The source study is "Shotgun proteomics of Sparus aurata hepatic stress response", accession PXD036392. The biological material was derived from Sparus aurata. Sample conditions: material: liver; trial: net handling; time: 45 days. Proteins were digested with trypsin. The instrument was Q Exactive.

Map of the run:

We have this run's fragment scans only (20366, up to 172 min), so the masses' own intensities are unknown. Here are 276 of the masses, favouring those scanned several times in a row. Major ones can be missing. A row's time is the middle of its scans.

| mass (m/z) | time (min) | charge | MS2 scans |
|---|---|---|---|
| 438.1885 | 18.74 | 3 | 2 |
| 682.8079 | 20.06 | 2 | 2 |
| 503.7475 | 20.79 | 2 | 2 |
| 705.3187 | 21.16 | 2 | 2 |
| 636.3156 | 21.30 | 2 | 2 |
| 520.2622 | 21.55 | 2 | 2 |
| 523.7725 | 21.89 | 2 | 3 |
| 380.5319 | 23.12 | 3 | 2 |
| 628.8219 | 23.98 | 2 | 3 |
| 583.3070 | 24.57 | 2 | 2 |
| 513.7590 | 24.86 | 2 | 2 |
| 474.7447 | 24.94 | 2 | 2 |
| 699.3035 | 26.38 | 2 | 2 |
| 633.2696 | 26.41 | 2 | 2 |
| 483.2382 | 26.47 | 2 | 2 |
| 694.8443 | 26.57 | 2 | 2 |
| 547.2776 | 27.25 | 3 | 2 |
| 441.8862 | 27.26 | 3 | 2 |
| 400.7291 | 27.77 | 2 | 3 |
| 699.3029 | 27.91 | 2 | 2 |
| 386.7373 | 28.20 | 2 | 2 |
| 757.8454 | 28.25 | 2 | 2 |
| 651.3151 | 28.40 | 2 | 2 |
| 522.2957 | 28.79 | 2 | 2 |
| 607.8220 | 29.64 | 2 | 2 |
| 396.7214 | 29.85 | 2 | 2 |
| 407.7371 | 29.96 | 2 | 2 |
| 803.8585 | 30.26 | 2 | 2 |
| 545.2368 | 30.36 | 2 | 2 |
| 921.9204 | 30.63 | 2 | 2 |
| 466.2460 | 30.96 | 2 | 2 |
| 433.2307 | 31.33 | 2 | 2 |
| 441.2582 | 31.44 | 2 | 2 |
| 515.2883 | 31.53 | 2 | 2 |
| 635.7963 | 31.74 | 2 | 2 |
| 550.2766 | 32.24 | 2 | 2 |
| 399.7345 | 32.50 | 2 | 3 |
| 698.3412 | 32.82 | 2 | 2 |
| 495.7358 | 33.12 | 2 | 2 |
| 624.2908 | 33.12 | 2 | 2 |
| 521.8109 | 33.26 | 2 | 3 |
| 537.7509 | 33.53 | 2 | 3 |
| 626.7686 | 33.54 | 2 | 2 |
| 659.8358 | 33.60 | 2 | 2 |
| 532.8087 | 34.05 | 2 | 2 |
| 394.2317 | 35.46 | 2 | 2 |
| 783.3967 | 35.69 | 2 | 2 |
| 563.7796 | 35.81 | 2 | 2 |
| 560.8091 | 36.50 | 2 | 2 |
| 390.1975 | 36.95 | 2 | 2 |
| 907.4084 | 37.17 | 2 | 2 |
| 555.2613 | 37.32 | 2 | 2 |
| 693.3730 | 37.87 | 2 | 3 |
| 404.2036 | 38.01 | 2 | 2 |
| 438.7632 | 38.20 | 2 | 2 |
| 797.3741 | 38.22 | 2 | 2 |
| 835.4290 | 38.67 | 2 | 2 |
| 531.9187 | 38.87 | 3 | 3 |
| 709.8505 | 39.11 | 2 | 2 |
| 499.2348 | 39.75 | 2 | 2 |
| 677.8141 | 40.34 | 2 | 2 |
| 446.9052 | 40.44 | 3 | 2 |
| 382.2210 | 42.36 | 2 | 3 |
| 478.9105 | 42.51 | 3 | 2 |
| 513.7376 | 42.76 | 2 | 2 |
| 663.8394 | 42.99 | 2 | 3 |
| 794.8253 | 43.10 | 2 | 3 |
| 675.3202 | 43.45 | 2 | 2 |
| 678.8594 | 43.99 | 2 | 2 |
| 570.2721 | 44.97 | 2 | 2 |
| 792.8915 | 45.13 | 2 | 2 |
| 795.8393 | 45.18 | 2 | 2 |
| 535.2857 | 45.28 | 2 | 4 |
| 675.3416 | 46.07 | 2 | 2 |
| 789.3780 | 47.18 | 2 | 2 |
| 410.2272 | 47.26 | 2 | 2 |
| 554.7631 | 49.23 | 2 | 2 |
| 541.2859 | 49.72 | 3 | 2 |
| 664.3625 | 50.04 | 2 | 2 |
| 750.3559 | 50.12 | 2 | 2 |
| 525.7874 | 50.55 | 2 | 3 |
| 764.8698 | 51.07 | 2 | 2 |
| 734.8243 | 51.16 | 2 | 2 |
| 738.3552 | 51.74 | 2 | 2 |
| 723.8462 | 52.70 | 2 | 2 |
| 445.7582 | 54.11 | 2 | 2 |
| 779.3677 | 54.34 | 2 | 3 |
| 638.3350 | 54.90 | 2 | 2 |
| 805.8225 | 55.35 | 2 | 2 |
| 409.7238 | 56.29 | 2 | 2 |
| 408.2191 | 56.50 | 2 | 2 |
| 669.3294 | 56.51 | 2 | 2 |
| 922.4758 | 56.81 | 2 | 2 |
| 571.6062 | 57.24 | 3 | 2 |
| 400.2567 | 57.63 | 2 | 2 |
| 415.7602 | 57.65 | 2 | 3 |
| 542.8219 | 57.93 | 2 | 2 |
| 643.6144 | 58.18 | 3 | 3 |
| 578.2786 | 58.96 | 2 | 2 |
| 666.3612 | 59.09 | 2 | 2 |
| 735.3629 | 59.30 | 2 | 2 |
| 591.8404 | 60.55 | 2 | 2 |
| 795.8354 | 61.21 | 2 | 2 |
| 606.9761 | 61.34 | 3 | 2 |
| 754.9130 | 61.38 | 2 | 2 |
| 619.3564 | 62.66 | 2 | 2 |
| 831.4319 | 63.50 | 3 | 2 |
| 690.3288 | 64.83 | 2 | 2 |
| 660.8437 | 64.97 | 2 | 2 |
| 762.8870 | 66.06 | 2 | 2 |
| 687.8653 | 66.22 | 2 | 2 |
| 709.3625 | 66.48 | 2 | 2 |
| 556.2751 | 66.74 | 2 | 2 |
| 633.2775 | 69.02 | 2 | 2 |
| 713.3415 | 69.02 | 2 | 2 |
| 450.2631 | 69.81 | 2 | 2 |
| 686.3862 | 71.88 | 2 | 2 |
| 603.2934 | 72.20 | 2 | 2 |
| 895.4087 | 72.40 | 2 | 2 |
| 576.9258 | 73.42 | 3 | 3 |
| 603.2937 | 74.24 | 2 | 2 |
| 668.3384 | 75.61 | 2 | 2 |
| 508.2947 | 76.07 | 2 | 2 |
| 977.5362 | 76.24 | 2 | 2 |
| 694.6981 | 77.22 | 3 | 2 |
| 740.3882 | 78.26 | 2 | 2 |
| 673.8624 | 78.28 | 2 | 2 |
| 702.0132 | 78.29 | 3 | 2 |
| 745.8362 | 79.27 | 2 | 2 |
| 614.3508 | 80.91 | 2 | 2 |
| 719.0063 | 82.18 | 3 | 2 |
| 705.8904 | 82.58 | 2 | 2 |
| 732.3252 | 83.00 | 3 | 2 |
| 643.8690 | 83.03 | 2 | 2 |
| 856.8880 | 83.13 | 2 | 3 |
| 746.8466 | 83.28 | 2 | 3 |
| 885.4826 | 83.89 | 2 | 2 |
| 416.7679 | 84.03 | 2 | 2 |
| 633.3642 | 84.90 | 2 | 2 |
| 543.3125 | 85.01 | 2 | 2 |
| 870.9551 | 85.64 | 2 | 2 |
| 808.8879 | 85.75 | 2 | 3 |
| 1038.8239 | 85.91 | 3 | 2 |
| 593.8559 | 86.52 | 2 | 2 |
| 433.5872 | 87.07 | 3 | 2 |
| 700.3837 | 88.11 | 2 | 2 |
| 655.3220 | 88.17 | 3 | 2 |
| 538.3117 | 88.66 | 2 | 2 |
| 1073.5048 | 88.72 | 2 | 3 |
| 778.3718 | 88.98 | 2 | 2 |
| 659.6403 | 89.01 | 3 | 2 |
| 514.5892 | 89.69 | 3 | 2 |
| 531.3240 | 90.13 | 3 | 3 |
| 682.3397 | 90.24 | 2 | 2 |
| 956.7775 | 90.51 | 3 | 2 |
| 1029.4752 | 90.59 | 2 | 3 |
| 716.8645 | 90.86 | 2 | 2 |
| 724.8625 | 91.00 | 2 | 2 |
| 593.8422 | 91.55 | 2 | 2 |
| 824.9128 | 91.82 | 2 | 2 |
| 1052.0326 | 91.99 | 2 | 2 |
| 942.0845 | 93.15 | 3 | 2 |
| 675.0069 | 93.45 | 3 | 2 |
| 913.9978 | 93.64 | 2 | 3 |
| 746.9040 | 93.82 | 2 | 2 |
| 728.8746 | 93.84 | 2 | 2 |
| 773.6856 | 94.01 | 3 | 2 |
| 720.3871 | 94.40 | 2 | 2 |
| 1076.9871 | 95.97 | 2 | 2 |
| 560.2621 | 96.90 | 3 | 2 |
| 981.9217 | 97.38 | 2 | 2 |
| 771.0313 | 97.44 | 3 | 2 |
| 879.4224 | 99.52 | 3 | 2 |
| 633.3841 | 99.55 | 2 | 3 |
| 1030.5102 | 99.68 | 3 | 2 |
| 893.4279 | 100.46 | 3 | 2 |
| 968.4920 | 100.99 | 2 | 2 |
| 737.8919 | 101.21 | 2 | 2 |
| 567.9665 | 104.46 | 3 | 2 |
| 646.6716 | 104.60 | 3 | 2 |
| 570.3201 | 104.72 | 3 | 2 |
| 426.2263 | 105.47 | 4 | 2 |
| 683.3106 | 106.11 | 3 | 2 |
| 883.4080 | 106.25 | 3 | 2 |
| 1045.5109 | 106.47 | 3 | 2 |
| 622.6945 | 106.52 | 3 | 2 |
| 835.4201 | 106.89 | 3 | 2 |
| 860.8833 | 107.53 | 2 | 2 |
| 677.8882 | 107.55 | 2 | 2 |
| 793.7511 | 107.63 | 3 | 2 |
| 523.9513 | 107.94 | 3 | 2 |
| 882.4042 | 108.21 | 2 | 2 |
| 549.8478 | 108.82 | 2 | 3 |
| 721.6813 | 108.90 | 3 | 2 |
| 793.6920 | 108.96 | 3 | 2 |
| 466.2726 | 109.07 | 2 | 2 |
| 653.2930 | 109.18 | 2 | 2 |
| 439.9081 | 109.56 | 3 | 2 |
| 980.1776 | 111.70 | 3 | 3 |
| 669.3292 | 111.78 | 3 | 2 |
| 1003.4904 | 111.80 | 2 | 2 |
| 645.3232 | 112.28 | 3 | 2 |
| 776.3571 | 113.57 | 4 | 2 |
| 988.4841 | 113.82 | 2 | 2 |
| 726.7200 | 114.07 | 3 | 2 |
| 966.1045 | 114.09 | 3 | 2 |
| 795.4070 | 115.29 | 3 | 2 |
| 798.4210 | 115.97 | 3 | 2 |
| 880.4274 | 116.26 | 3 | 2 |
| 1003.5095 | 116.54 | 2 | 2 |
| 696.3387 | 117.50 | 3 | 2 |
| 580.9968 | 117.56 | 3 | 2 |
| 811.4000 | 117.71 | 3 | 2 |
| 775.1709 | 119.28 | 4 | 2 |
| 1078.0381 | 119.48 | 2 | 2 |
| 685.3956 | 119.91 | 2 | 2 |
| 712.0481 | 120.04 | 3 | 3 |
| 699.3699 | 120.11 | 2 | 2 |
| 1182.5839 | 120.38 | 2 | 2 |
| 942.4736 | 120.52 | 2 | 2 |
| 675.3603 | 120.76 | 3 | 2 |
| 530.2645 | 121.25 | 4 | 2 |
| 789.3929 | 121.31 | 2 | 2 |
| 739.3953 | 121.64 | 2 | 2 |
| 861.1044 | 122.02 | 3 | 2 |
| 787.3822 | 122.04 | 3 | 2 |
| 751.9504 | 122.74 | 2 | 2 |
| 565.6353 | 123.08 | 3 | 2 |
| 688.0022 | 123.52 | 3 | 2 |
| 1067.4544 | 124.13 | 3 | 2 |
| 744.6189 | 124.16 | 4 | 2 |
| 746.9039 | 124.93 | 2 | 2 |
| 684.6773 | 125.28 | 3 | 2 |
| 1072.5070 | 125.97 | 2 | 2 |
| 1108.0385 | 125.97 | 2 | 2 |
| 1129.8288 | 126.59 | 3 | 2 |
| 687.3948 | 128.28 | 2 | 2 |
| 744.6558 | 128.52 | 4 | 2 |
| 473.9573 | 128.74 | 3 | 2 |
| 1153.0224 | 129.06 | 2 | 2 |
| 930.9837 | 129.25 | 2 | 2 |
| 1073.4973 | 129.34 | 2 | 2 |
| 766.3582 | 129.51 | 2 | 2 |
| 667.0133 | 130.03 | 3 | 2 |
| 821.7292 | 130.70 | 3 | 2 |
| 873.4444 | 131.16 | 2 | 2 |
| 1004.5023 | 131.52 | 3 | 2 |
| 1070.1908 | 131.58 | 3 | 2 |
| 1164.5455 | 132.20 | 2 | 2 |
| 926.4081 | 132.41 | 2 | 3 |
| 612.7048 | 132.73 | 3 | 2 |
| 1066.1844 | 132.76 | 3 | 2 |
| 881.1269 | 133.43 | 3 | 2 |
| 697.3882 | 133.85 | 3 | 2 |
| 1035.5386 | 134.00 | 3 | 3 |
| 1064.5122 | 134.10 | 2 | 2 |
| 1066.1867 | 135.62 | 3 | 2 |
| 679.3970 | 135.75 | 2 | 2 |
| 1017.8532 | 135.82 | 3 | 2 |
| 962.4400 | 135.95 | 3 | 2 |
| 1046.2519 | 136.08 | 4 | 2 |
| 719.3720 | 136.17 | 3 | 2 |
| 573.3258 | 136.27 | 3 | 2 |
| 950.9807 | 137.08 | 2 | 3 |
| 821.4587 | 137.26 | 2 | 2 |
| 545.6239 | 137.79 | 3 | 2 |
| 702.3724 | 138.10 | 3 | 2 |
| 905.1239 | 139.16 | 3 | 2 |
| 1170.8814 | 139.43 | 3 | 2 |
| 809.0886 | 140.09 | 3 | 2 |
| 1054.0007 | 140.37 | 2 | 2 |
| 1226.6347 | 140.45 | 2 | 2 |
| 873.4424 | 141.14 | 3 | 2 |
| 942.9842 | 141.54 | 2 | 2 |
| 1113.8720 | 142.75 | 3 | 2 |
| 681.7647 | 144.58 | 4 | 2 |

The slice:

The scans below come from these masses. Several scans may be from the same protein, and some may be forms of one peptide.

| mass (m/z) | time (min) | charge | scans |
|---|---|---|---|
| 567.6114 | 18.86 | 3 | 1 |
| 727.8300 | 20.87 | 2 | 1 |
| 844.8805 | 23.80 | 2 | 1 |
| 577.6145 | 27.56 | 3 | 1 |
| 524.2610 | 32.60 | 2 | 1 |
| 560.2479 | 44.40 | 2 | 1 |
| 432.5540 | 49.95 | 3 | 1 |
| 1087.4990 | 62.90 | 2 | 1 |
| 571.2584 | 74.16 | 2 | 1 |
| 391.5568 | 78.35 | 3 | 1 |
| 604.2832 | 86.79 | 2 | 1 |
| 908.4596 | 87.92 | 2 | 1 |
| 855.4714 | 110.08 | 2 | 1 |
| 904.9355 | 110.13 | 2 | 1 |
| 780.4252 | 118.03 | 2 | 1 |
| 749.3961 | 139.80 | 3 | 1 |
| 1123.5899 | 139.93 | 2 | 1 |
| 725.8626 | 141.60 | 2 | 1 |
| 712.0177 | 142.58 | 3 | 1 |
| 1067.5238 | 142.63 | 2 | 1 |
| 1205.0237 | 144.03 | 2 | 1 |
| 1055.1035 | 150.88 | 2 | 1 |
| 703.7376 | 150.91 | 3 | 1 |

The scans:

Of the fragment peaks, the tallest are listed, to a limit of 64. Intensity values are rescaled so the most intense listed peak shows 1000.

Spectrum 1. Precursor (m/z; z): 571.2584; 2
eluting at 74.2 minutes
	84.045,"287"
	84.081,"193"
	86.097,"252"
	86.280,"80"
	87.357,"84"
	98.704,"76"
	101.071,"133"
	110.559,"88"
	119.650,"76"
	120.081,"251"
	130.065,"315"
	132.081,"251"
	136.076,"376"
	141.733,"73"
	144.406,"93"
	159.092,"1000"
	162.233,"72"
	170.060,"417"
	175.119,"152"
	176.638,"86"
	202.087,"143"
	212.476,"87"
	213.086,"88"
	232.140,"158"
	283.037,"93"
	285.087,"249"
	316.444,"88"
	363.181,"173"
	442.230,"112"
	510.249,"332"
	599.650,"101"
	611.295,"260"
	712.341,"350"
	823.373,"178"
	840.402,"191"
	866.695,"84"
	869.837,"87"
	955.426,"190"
Hits:
- WDQTTFMGR | 0.99
Protein: Sidoreflexin (SFXN2, A0A671XAI1)
Identified fragments:
84.045	imm. Q-NH3
101.071	imm. Q
120.081	imm. F
159.092	imm. W
175.119	y1
232.140	y2
363.181	y3
510.249	y4
611.295	y5
712.341	y6
823.373	y7-NH3
840.402	y7
955.426	y8

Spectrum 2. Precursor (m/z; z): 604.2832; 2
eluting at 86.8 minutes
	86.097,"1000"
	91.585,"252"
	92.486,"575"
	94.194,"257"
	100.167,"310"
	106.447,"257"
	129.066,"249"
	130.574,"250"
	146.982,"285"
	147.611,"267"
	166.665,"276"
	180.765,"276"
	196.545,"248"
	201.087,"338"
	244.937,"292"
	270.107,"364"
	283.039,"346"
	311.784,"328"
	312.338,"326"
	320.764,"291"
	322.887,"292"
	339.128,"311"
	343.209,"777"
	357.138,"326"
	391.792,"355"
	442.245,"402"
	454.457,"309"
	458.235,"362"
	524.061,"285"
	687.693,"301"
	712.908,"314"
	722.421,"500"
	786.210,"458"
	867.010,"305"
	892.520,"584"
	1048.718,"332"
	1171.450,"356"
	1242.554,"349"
Hits:
- [Acetyl]-ASSSFDIDAPR | 0.90
Protein: Sidoreflexin (SFXN2, A0A671XAI1)
Identified fragments:
86.097	imm. L/I
201.087	b2
270.107	b3-H2O
343.209	y3
357.138	b4-H2O
458.235	y4

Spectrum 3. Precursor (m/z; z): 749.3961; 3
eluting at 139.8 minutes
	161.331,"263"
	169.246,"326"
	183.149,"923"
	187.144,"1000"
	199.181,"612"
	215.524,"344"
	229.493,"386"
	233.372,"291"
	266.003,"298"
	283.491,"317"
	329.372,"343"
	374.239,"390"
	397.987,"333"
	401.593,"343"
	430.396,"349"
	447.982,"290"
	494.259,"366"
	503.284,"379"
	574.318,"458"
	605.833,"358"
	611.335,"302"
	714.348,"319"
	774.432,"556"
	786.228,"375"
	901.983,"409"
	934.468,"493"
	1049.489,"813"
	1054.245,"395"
Hits:
- IGIVSQEPILFDC[Carbamidomethyl]SIAENIK | 0.90
Protein: Bile salt export pump (ABCB11, A0A671Y7U9)
Identified fragments:
374.239	y3
503.284	y4
574.318	y5
774.432	y7
934.468	y8
1049.489	y9

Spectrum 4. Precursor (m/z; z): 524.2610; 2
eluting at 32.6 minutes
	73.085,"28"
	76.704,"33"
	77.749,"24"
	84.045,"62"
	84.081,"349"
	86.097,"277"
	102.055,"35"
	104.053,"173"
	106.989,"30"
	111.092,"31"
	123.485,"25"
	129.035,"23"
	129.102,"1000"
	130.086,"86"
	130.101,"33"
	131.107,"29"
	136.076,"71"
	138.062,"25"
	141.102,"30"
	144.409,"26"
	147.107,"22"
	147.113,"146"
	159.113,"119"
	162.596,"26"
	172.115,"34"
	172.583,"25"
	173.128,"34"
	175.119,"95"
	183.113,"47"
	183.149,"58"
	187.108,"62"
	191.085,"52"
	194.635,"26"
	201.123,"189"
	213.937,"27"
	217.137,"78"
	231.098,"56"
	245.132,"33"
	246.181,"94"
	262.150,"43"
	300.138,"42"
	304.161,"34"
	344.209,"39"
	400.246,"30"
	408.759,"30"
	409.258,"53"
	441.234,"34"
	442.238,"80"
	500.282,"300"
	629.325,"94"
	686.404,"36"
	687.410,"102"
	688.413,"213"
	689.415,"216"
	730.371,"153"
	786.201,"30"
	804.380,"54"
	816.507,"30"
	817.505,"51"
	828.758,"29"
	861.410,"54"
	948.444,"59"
Hits:
- VSMTEPVER | 0.99
Protein: Macrophage stimulating 1 (MST1, A0A671W9Y9)
Identified fragments:
84.045	imm. E-H2O
102.055	imm. E
104.053	imm. M
159.113	a2
175.119	y1
187.108	b2
300.138	b3-H2O
304.161	y2
500.282	y4
629.325	y5
730.371	y6
861.410	y7
948.444	y8

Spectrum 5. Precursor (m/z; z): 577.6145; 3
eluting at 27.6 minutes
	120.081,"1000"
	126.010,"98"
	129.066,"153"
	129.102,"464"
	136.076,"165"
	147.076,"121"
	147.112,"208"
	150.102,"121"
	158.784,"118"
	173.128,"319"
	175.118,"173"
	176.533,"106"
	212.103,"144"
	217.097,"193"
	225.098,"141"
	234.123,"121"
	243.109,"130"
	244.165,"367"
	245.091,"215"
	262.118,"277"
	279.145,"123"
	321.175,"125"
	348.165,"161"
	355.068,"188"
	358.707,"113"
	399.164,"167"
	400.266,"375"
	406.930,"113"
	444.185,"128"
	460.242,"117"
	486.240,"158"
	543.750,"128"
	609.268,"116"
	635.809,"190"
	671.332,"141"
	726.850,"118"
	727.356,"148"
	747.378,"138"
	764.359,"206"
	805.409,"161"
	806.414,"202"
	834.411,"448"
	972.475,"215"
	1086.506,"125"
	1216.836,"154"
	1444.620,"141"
Hits:
- FNQALADHSMTDKPR | 0.99
Protein: SRP receptor subunit alpha (SRPRA, A0A671V717)
Identified fragments:
120.081	imm. F
175.118	y1
225.098	int(HS)
234.123	a2
243.109	int(NQ)
245.091	b2-NH3
262.118	b2
400.266	y3
444.185	b4-NH3
486.240	y8++
543.750	y9++
635.809	y11++
671.332	y12++
726.850	y13-NH3++
727.356	y13-NH3++ M+1
747.378	y6
834.411	y7
1086.506	y9

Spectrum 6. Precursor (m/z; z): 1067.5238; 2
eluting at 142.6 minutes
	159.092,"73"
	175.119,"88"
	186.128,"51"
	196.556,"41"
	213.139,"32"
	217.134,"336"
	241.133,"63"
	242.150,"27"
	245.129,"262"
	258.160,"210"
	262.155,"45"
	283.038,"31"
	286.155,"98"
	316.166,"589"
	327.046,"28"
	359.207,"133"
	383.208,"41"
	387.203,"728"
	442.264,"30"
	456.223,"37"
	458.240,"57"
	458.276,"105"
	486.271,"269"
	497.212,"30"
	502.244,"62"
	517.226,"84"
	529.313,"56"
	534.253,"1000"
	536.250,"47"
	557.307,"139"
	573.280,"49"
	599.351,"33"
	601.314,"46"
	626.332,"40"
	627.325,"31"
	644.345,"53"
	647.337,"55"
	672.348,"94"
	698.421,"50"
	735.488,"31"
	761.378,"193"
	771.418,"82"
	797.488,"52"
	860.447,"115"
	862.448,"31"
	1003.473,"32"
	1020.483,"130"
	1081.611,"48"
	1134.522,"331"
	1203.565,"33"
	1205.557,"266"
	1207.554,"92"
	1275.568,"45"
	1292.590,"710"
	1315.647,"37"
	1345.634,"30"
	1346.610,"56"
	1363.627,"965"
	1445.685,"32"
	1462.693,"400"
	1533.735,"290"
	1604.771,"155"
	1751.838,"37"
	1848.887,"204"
Hits:
- WVPFAAVASANC[Carbamidomethyl]VNIPMMR | 0.99
Protein: Sidoreflexin (SFXN2, A0A671XAI1)
Identified fragments:
159.092	imm. W
175.119	y1
217.134	int(PF-CO)
242.150	int(AAV)
245.129	int(PF)
258.160	a2
286.155	b2
316.166	int(PFA)
383.208	b3
387.203	int(PFAA)
486.271	int(PFAAV)
517.226	y4-NH3
534.253	y4
557.307	int(PFAAVA)
601.314	b5
647.337	y5
672.348	b6
761.378	y6
771.418	b7
860.447	y7
1020.483	y8
1134.522	y9
1205.557	y10
1275.568	y11-NH3
1292.590	y11
1346.610	y12-NH3
1363.627	y12
1462.693	y13
1533.735	y14
1604.771	y15
1751.838	y16
1848.887	y17
Likely interfering peptide: YISPFHDIPMYADESQNIFHVVVEVPR (3+), giving y5 599.351, y6 698.421, y7 797.488, y9 1081.611

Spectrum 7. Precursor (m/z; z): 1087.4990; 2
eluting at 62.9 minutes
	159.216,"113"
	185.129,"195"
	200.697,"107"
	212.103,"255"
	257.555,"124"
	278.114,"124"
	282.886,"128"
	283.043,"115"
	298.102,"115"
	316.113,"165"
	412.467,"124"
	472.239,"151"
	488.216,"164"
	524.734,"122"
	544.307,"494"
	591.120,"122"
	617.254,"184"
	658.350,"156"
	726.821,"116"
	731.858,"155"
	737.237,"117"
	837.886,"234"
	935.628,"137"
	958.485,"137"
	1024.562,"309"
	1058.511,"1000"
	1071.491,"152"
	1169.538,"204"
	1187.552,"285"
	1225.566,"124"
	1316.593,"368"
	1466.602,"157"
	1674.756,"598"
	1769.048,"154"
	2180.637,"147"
Hits:
- LAEDAPNFEEPSSENPATQK | 0.90
Protein: Eukaryotic translation initiation factor 4 gamma 2 (EIF4G2, A0A671XJ53)
Identified fragments:
185.129	b2
212.103	int(PN)
298.102	int(AED-H2O)
316.113	int(AED)
488.216	int(PNFE)
544.307	y5
617.254	int(PNFEE)
658.350	y6
837.886	y15++
1058.511	y10
1169.538	y11-H2O
1187.552	y11
1316.593	y12
1674.756	y15

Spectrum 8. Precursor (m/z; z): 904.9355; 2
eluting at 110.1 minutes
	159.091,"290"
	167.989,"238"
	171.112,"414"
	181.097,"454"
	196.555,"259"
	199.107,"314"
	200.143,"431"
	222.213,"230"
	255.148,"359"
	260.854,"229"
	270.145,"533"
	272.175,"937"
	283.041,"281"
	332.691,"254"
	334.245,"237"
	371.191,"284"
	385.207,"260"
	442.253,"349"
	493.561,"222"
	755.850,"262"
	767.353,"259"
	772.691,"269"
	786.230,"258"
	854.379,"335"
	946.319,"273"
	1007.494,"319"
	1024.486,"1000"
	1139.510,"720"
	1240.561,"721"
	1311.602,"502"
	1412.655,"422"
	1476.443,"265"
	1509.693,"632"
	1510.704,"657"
Hits:
- WIPTATN[Deamidated]GLELNYC[Carbamidomethyl]R | 0.99
Protein: Macrophage stimulating 1 (MST1, A0A671W9Y9)
Identified fragments:
159.091	imm. W
171.112	int(GL)
181.097	int(PT-H2O)
199.107	int(PT)
270.145	int(PTA)
272.175	a2
371.191	int(PTAT)
854.379	y6
1024.486	y8
1139.510	y9
1240.561	y10
1311.602	y11
1412.655	y12
1509.693	y13
1510.704	y13 M+1

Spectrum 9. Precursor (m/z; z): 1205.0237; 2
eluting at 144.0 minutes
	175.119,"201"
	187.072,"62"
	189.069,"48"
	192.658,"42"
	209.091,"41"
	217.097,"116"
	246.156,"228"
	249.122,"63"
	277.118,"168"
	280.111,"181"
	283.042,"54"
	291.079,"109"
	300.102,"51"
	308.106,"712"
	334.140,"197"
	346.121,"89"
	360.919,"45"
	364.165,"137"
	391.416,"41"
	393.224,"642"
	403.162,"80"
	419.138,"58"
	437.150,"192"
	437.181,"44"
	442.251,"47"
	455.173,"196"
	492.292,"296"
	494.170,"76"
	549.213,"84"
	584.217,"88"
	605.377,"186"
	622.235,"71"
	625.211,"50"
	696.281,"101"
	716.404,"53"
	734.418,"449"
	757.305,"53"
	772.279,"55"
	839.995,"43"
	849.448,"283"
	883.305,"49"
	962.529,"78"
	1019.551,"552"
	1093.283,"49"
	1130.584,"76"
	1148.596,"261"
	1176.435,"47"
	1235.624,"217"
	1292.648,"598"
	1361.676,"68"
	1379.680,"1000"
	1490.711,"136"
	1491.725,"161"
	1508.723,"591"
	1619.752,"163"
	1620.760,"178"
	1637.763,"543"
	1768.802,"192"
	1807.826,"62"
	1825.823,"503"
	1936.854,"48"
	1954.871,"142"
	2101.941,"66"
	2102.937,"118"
Hits:
- FC[Carbamidomethyl]FEGMEESGSEGLDELVFAR | 0.99
Protein: Cytosolic non-specific dipeptidase (CNDP2, A0A671W6L7)
Identified fragments:
175.119	y1
187.072	int(EG)
189.069	int(GM)
246.156	y2
249.122	int(FE-CO)
277.118	int(FE)
280.111	a2
308.106	b2
334.140	int(FEG)
346.121	int(EES)
393.224	y3
419.138	int(C[Carbamidomethyl]FE-H2O)
437.150	int(C[Carbamidomethyl]FE)
455.173	b3
492.292	y4
494.170	int(C[Carbamidomethyl]FEG)
584.217	b4
605.377	y5
716.404	y6-H2O
734.418	y6
772.279	b6
849.448	y7
883.305	b7-H2O
962.529	y8
1019.551	y9
1130.584	y10-H2O
1148.596	y10
1235.624	y11
1292.648	y12
1361.676	y13-H2O
1379.680	y13
1490.711	y14-H2O
1491.725	y14-H2O M+1
1508.723	y14
1619.752	y15-H2O
1620.760	y15-H2O M+1
1637.763	y15
1768.802	y16
1807.826	y17-H2O
1825.823	y17
1936.854	y18-H2O
1954.871	y18
2101.941	y19
2102.937	y19 M+1

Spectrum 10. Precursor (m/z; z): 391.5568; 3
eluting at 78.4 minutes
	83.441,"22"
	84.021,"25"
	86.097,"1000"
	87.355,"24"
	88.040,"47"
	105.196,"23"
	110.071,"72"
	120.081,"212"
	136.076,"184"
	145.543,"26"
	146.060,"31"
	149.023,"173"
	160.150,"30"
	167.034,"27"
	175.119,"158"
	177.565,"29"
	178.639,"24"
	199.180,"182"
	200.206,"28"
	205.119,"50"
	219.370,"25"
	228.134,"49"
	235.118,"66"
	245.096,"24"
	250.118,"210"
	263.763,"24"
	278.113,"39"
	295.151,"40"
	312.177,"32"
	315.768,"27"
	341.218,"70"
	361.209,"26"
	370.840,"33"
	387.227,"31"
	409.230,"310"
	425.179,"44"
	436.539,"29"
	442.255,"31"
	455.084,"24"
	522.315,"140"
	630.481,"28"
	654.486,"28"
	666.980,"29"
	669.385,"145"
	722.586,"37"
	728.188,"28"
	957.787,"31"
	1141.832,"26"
Hits:
- LINYFLPHR | 0.98
Protein: Cytochrome P450, family 7, subfamily B, polypeptide 1 (LOC115572702, A0A671TYR5)
Identified fragments:
86.097	imm. L/I
110.071	imm. H
120.081	imm. F
136.076	imm. Y
175.119	y1
199.180	a2
205.119	y3++
228.134	int(IN)
235.118	int(PH)
250.118	int(NY-CO)
278.113	int(NY)
295.151	y2-NH3
312.177	y2
341.218	b3
409.230	y3
425.179	int(NYF)
522.315	y4
669.385	y5

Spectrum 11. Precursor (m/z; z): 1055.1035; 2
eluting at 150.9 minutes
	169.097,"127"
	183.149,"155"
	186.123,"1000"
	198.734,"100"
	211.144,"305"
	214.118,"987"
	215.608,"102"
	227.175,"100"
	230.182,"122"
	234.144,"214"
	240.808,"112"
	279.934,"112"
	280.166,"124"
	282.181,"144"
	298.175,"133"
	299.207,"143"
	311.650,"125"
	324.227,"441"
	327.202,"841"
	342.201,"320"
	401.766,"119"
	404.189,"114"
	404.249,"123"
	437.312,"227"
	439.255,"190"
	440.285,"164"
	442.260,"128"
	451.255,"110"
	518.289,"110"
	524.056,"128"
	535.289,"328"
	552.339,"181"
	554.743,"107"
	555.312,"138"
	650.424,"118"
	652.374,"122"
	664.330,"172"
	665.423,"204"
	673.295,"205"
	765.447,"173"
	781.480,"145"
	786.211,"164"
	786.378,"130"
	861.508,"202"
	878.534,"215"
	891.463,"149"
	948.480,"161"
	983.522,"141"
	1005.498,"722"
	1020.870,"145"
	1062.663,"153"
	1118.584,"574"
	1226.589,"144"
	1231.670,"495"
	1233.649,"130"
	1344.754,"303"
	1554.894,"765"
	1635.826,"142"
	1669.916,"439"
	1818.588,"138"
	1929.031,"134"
Hits:
- NVLLDPLLLLGGGAVEMAVSK | 0.99
Protein: T-complex protein 1 subunit gamma (CCT3, A0A671URF2)
Identified fragments:
183.149	int(PL-CO)
186.123	a2
211.144	int(PL)
214.118	b2
227.175	int(LL)
234.144	y2
299.207	a3
324.227	int(PLL)
327.202	b3
342.201	int(LLD)
404.249	y4
437.312	int(PLLL)
439.255	int(LLDP)
440.285	b4
535.289	y5
555.312	b5
664.330	y6
765.447	b7
861.508	b8-NH3
878.534	b8
891.463	y9
948.480	y10
1005.498	y11
1118.584	y12
1231.670	y13
1344.754	y14
1554.894	y16
1669.916	y17

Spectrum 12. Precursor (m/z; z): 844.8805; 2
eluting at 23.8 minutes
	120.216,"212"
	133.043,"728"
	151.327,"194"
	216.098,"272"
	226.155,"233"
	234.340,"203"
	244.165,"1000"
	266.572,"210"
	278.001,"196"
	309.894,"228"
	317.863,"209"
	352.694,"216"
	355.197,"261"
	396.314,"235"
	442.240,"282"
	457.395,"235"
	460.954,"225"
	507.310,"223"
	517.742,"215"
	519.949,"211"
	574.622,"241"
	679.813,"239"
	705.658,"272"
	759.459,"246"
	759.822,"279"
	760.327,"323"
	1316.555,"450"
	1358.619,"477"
Hits:
- VAC[Carbamidomethyl]PMQTRPC[Carbamidomethyl]DEPK | 0.90
Protein: Flavin-containing monooxygenase (LOC115592073, A0A671V0K1)
Identified fragments:
133.043	imm. C(cam)
226.155	y2-H2O
244.165	y2
355.197	y3-H2O
679.813	y11++
759.822	y12++
760.327	y12++ M+1
1316.555	b11
1358.619	y11

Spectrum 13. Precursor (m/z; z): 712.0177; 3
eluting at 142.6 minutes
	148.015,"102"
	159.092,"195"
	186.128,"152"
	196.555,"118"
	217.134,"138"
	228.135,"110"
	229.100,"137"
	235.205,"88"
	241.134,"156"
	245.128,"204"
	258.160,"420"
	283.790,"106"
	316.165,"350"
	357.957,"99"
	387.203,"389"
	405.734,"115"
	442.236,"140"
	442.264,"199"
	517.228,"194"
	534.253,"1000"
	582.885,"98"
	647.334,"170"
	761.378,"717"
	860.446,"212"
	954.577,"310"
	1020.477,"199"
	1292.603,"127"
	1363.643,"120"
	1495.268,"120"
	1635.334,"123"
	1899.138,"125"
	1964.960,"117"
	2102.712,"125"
Same neutral mass as scan 6, in a different charge state and at about the same time. The peaks in common include that scan's y4, y5, y6, y7, y8, y11 and y12.
Hits:
- WVPFAAVASANC[Carbamidomethyl]VNIPMMR | 0.90
Protein: Sidoreflexin (SFXN2, A0A671XAI1)
Identified fragments:
159.092	imm. W
217.134	int(PF-CO)
228.135	int(NI)
229.100	int(PM)
245.128	int(PF)
258.160	a2
316.165	int(PFA)
387.203	int(PFAA)
517.228	y4-NH3
534.253	y4
647.334	y5
761.378	y6
860.446	y7
1020.477	y8
1292.603	y11
1363.643	y12

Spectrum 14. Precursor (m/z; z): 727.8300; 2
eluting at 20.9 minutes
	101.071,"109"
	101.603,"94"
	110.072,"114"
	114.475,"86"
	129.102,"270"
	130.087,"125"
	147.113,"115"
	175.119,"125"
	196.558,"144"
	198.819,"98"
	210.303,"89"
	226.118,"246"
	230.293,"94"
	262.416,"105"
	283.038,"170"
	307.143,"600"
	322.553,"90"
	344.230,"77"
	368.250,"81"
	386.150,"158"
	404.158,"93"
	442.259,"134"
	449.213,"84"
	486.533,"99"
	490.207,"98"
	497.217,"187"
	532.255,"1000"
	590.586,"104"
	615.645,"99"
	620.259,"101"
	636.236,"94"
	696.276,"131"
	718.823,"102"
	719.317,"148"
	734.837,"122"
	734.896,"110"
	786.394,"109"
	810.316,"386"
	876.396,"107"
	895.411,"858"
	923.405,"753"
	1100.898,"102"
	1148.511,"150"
Hits:
- RYESC[Carbamidomethyl]NIPQC[Carbamidomethyl]K | 0.99
Protein: Macrophage stimulating 1 (MST1, A0A671W9Y9)
Identified fragments:
101.071	imm. Q
129.102	y1-H2O
130.087	y1-NH3
147.113	y1
226.118	int(PQ)
307.143	y2
386.150	int(PQC[Carbamidomethyl])
449.213	b3
532.255	y4
696.276	b5
718.823	prec-H2O++
719.317	prec-NH3++
810.316	b6
895.411	a7
923.405	b7
1148.511	b9

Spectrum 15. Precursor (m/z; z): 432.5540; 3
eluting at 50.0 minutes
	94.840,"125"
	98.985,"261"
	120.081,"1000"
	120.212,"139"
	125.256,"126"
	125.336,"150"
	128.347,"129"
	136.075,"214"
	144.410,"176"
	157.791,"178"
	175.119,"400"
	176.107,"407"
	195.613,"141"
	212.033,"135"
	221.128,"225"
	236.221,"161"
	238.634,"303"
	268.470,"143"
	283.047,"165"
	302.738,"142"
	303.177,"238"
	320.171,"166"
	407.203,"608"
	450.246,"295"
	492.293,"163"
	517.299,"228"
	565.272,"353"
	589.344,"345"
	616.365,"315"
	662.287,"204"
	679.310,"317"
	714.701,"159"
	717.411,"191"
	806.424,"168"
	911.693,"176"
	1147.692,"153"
Hits:
- YRSPLNDFQR | 0.99
Protein: Macrophage stimulating 1 (MST1, A0A671W9Y9)
Identified fragments:
120.081	imm. F
136.075	imm. Y
175.119	y1
303.177	y2
320.171	b2
407.203	b3
450.246	y3
565.272	y4
662.287	y5-NH3
679.310	y5

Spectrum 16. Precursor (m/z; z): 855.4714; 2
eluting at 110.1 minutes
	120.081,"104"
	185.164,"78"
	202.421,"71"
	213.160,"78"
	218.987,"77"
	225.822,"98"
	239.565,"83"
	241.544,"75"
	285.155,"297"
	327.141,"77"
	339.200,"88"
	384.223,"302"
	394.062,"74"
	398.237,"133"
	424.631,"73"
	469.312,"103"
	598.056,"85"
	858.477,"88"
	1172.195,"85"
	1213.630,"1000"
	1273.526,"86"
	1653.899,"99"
Hits:
- IVNGIPGNSPWTVSLR | 0.90
Protein: Macrophage stimulating 1 (MST1, A0A671W9Y9)
Identified fragments:
185.164	a2
213.160	b2
285.155	int(NGI)
384.223	b4
858.477	y7
1213.630	y11

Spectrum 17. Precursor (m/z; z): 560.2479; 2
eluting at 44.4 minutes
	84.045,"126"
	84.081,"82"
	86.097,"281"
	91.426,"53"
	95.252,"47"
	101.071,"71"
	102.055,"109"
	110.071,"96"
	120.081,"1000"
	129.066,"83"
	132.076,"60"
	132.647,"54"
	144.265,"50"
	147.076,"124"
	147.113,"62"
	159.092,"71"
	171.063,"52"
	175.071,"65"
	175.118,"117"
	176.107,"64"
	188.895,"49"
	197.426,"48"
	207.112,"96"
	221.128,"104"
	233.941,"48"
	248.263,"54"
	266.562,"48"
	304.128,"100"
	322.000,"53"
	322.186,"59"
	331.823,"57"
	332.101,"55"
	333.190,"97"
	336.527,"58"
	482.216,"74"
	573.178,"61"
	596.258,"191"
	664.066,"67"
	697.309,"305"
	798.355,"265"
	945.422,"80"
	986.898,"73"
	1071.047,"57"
Hits:
- SSFTTNC[Carbamidomethyl]FR | 0.99
Protein: Macrophage stimulating 1 (MST1, A0A671W9Y9)
Identified fragments:
120.081	imm. F
147.076	a2
175.071	b2
175.118	y1
304.128	b3-H2O
322.186	y2
482.216	y3
596.258	y4
697.309	y5
798.355	y6
945.422	y7

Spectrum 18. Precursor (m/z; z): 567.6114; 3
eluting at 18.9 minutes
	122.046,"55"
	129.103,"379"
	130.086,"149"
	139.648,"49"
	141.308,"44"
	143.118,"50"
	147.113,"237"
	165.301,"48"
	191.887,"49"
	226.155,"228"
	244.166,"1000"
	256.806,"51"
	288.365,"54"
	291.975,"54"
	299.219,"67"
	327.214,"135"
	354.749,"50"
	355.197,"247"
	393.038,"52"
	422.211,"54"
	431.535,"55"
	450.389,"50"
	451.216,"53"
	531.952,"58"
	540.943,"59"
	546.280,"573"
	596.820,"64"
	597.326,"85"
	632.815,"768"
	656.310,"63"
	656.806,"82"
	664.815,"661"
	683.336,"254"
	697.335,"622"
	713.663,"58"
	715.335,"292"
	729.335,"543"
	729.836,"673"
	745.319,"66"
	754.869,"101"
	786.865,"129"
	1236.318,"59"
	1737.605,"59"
Hits:
- VARPM[Oxidation]QTRPC[Carbamidomethyl]DEPK | 0.90
Protein: a variant or close relative of Flavin-containing monooxygenase (LOC115592073, A0A671V0K1)
Identified fragments:
129.103	y1-H2O
130.086	y1-NH3
143.118	a2
147.113	y1
226.155	y2-H2O
244.166	y2
299.219	a3
327.214	b3
355.197	y3-H2O
451.216	y7++
546.280	prec-CH4SO+++
664.815	b11++
729.335	b12++
729.836	b12++ M+1
745.319	y6

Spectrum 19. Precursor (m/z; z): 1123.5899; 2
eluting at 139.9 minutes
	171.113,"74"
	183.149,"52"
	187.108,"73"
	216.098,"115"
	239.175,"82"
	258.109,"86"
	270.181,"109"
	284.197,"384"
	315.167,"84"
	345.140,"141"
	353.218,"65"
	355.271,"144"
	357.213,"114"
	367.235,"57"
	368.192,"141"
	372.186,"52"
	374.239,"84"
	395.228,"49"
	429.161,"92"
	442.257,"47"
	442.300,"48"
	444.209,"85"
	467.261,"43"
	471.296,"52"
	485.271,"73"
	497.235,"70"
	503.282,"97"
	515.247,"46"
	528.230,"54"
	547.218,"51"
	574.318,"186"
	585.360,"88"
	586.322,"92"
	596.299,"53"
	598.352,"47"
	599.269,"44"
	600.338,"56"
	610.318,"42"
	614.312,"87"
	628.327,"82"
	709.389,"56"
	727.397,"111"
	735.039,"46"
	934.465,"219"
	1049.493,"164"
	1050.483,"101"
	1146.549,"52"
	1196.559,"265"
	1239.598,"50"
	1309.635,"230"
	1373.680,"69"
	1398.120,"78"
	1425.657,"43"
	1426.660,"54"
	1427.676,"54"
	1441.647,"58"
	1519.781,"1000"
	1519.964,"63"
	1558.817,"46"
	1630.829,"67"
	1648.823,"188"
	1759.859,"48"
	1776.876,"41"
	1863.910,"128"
Same neutral mass as scan 3, in a different charge state and at about the same time. Shared peaks include that scan's y3, y4, y5, y8 and y9.
Hits:
- IGIVSQEPILFDC[Carbamidomethyl]SIAENIK | 0.99
Protein: Bile salt export pump (ABCB11, A0A671Y7U9)
Identified fragments:
171.113	b2
187.108	int(VS)
216.098	int(SQ)
258.109	int(QE)
270.181	int(GIV)
284.197	b3
315.167	int(VSQ)
345.140	int(SQE)
357.213	y3-NH3
374.239	y3
444.209	int(VSQE)
471.296	int(PILF)
485.271	y4-H2O
503.282	y4
574.318	y5
586.322	int(PILFD)
598.352	b6
709.389	b7-H2O
727.397	b7
934.465	y8
1049.493	y9
1196.559	y10
1309.635	y11
1519.781	y13
1648.823	y14
1759.859	y15-NH3
1776.876	y15
1863.910	y16

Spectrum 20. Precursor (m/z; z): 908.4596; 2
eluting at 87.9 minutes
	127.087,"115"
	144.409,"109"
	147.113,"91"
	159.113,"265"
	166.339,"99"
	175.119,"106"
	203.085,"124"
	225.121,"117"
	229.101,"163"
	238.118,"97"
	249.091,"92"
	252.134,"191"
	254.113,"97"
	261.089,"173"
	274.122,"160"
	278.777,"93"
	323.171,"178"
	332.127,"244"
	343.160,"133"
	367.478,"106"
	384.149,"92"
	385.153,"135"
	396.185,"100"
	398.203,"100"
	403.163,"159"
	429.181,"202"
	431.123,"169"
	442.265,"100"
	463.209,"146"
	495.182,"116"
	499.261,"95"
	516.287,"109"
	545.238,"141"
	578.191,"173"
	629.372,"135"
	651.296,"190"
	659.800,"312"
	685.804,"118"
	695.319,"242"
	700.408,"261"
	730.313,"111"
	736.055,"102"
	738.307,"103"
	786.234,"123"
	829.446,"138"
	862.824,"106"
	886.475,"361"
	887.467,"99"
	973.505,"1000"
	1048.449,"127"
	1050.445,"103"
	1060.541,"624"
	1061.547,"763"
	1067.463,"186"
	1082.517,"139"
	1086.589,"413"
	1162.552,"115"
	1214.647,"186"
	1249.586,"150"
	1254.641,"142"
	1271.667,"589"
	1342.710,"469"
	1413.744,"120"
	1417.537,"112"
Hits:
- AAMEAAGQISGEALNNIR | 0.90
Protein: Bile salt export pump (ABCB11, A0A671Y7U9)
Identified fragments:
175.119	y1
274.122	b3
332.127	int(AME)
385.153	b4-H2O
403.163	b4
499.261	y4-NH3
516.287	y4
545.238	b6
629.372	y5
700.408	y6
730.313	b8
829.446	y7
886.475	y8
973.505	y9
1086.589	y10
1214.647	y11
1254.641	y12-NH3
1271.667	y12
1342.710	y13
1413.744	y14

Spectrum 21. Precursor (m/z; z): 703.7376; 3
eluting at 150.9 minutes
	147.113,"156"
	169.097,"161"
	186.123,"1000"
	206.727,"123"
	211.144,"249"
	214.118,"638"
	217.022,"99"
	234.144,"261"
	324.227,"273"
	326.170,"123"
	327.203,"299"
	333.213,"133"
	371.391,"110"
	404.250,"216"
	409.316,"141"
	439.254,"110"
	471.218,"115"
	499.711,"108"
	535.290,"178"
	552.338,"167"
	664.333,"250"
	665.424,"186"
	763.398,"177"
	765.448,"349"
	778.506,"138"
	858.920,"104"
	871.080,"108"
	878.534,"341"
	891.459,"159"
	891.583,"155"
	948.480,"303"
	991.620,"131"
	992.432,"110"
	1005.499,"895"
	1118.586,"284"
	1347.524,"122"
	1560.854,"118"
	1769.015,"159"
The same neutral mass as scan 11, at another charge and at about the same time. The peaks in common include that scan's y2, y4, y5, y6, y9, y10, y11 and y12.
Hits:
- NVLLDPLLLLGGGAVEMAVSK | 0.99
Protein: T-complex protein 1 subunit gamma (CCT3, A0A671URF2)
Identified fragments:
147.113	y1
186.123	a2
211.144	int(PL)
214.118	b2
234.144	y2
324.227	int(PLL)
326.170	int(LDP)
327.203	b3
333.213	y3
404.250	y4
439.254	int(LLDP)
535.290	y5
664.333	y6
763.398	y7
765.448	b7
878.534	b8
891.459	y9
948.480	y10
991.620	b9
1005.499	y11
1118.586	y12

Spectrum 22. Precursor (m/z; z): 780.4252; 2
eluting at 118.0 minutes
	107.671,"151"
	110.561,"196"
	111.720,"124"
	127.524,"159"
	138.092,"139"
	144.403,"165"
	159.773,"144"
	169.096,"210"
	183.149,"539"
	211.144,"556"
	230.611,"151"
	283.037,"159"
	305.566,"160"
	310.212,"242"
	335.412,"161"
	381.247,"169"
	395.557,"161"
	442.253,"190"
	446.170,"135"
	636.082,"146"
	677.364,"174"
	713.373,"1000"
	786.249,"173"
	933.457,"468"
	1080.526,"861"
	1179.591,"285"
Hits:
- VAPIVFGYPPVMNR | 0.90
Protein: Cytochrome P450, family 7, subfamily B, polypeptide 1 (LOC115572702, A0A671TYR5)
Identified fragments:
310.212	int(PIV)
381.247	b4
677.364	int(PIVFGY)
713.373	y6
933.457	y8
1080.526	y9
1179.591	y10

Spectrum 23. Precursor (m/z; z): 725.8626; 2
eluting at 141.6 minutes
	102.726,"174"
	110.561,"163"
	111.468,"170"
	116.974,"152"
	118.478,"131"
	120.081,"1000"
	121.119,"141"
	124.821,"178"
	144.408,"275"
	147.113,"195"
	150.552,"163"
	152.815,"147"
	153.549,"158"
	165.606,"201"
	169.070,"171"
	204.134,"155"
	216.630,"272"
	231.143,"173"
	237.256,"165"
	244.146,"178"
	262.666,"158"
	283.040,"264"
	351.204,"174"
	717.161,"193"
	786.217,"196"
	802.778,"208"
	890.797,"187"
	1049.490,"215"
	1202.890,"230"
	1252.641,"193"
Hits:
- LAFAGFC[Carbamidomethyl]GYLFGK | 0.90
Protein: OCIA domain-containing protein 1 (ociad1, A0A671YHS1)
Identified fragments:
120.081	imm. F
147.113	y1
204.134	y2
351.204	y3

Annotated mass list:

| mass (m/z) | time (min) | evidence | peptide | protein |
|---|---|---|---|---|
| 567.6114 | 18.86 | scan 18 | VARPM[Oxidation]QTRPC[Carbamidomethyl]DEPK | a variant or close relative of Flavin-containing monooxygenase (A0A671V0K1) |
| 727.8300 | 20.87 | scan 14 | RYESC[Carbamidomethyl]NIPQC[Carbamidomethyl]K | MST1 |
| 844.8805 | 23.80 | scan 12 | VAC[Carbamidomethyl]PMQTRPC[Carbamidomethyl]DEPK | Flavin-containing monooxygenase (A0A671V0K1) |
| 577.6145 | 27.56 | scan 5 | FNQALADHSMTDKPR | SRPRA |
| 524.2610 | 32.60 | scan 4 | VSMTEPVER | MST1 |
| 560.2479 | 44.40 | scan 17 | SSFTTNC[Carbamidomethyl]FR | MST1 |
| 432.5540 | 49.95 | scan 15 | YRSPLNDFQR | MST1 |
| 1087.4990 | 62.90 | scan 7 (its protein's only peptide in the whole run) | LAEDAPNFEEPSSENPATQK | EIF4G2 (rests on one peptide) |
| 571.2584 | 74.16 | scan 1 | WDQTTFMGR | SFXN2 |
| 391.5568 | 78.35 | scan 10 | LINYFLPHR | Cytochrome P450, family 7, subfamily B, polypeptide 1 (A0A671TYR5) |
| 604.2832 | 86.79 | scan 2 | [Acetyl]-ASSSFDIDAPR | SFXN2 |
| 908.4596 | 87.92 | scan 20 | AAMEAAGQISGEALNNIR | ABCB11 |
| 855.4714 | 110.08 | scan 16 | IVNGIPGNSPWTVSLR | MST1 |
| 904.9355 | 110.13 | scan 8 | WIPTATN[Deamidated]GLELNYC[Carbamidomethyl]R | MST1 |
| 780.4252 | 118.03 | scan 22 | VAPIVFGYPPVMNR | Cytochrome P450, family 7, subfamily B, polypeptide 1 (A0A671TYR5) |
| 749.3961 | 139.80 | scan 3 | IGIVSQEPILFDC[Carbamidomethyl]SIAENIK | ABCB11 |
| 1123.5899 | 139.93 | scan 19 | IGIVSQEPILFDC[Carbamidomethyl]SIAENIK | ABCB11 |
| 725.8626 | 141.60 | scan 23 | LAFAGFC[Carbamidomethyl]GYLFGK | ociad1 |
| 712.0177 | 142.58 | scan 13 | WVPFAAVASANC[Carbamidomethyl]VNIPMMR | SFXN2 |
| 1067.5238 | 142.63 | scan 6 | WVPFAAVASANC[Carbamidomethyl]VNIPMMR | SFXN2 |
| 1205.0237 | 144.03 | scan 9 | FC[Carbamidomethyl]FEGMEESGSEGLDELVFAR | CNDP2 |
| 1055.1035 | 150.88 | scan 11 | NVLLDPLLLLGGGAVEMAVSK | CCT3 |
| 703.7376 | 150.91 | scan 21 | NVLLDPLLLLGGGAVEMAVSK | CCT3 |

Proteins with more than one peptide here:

- Scans 1, 2, 6 and 13: 3 peptides of Sidoreflexin (SFXN2, A0A671XAI1). These scans cover residues 2-21 and 176-194 of its 316 residues.
- Scans 3, 19 and 20: 2 peptides of Bile salt export pump (ABCB11, A0A671Y7U9). These scans cover residues 963-980 and 1188-1207 of its 1353 residues.
- Scans 4, 8, 14, 15, 16 and 17: 6 peptides of Macrophage stimulating 1 (MST1, A0A671W9Y9). These scans cover residues 18-27, 143-157, 176-186, 278-286, 454-462 and 482-497 of its 709 residues.
- Scans 10 and 22: 2 peptides of Cytochrome P450, family 7, subfamily B, polypeptide 1 (LOC115572702, A0A671TYR5). These scans cover residues 161-174 and 295-303 of its 559 residues.
- Scans 12 and 18: 2 peptides of Flavin-containing monooxygenase (LOC115592073, A0A671V0K1) or of its close relatives.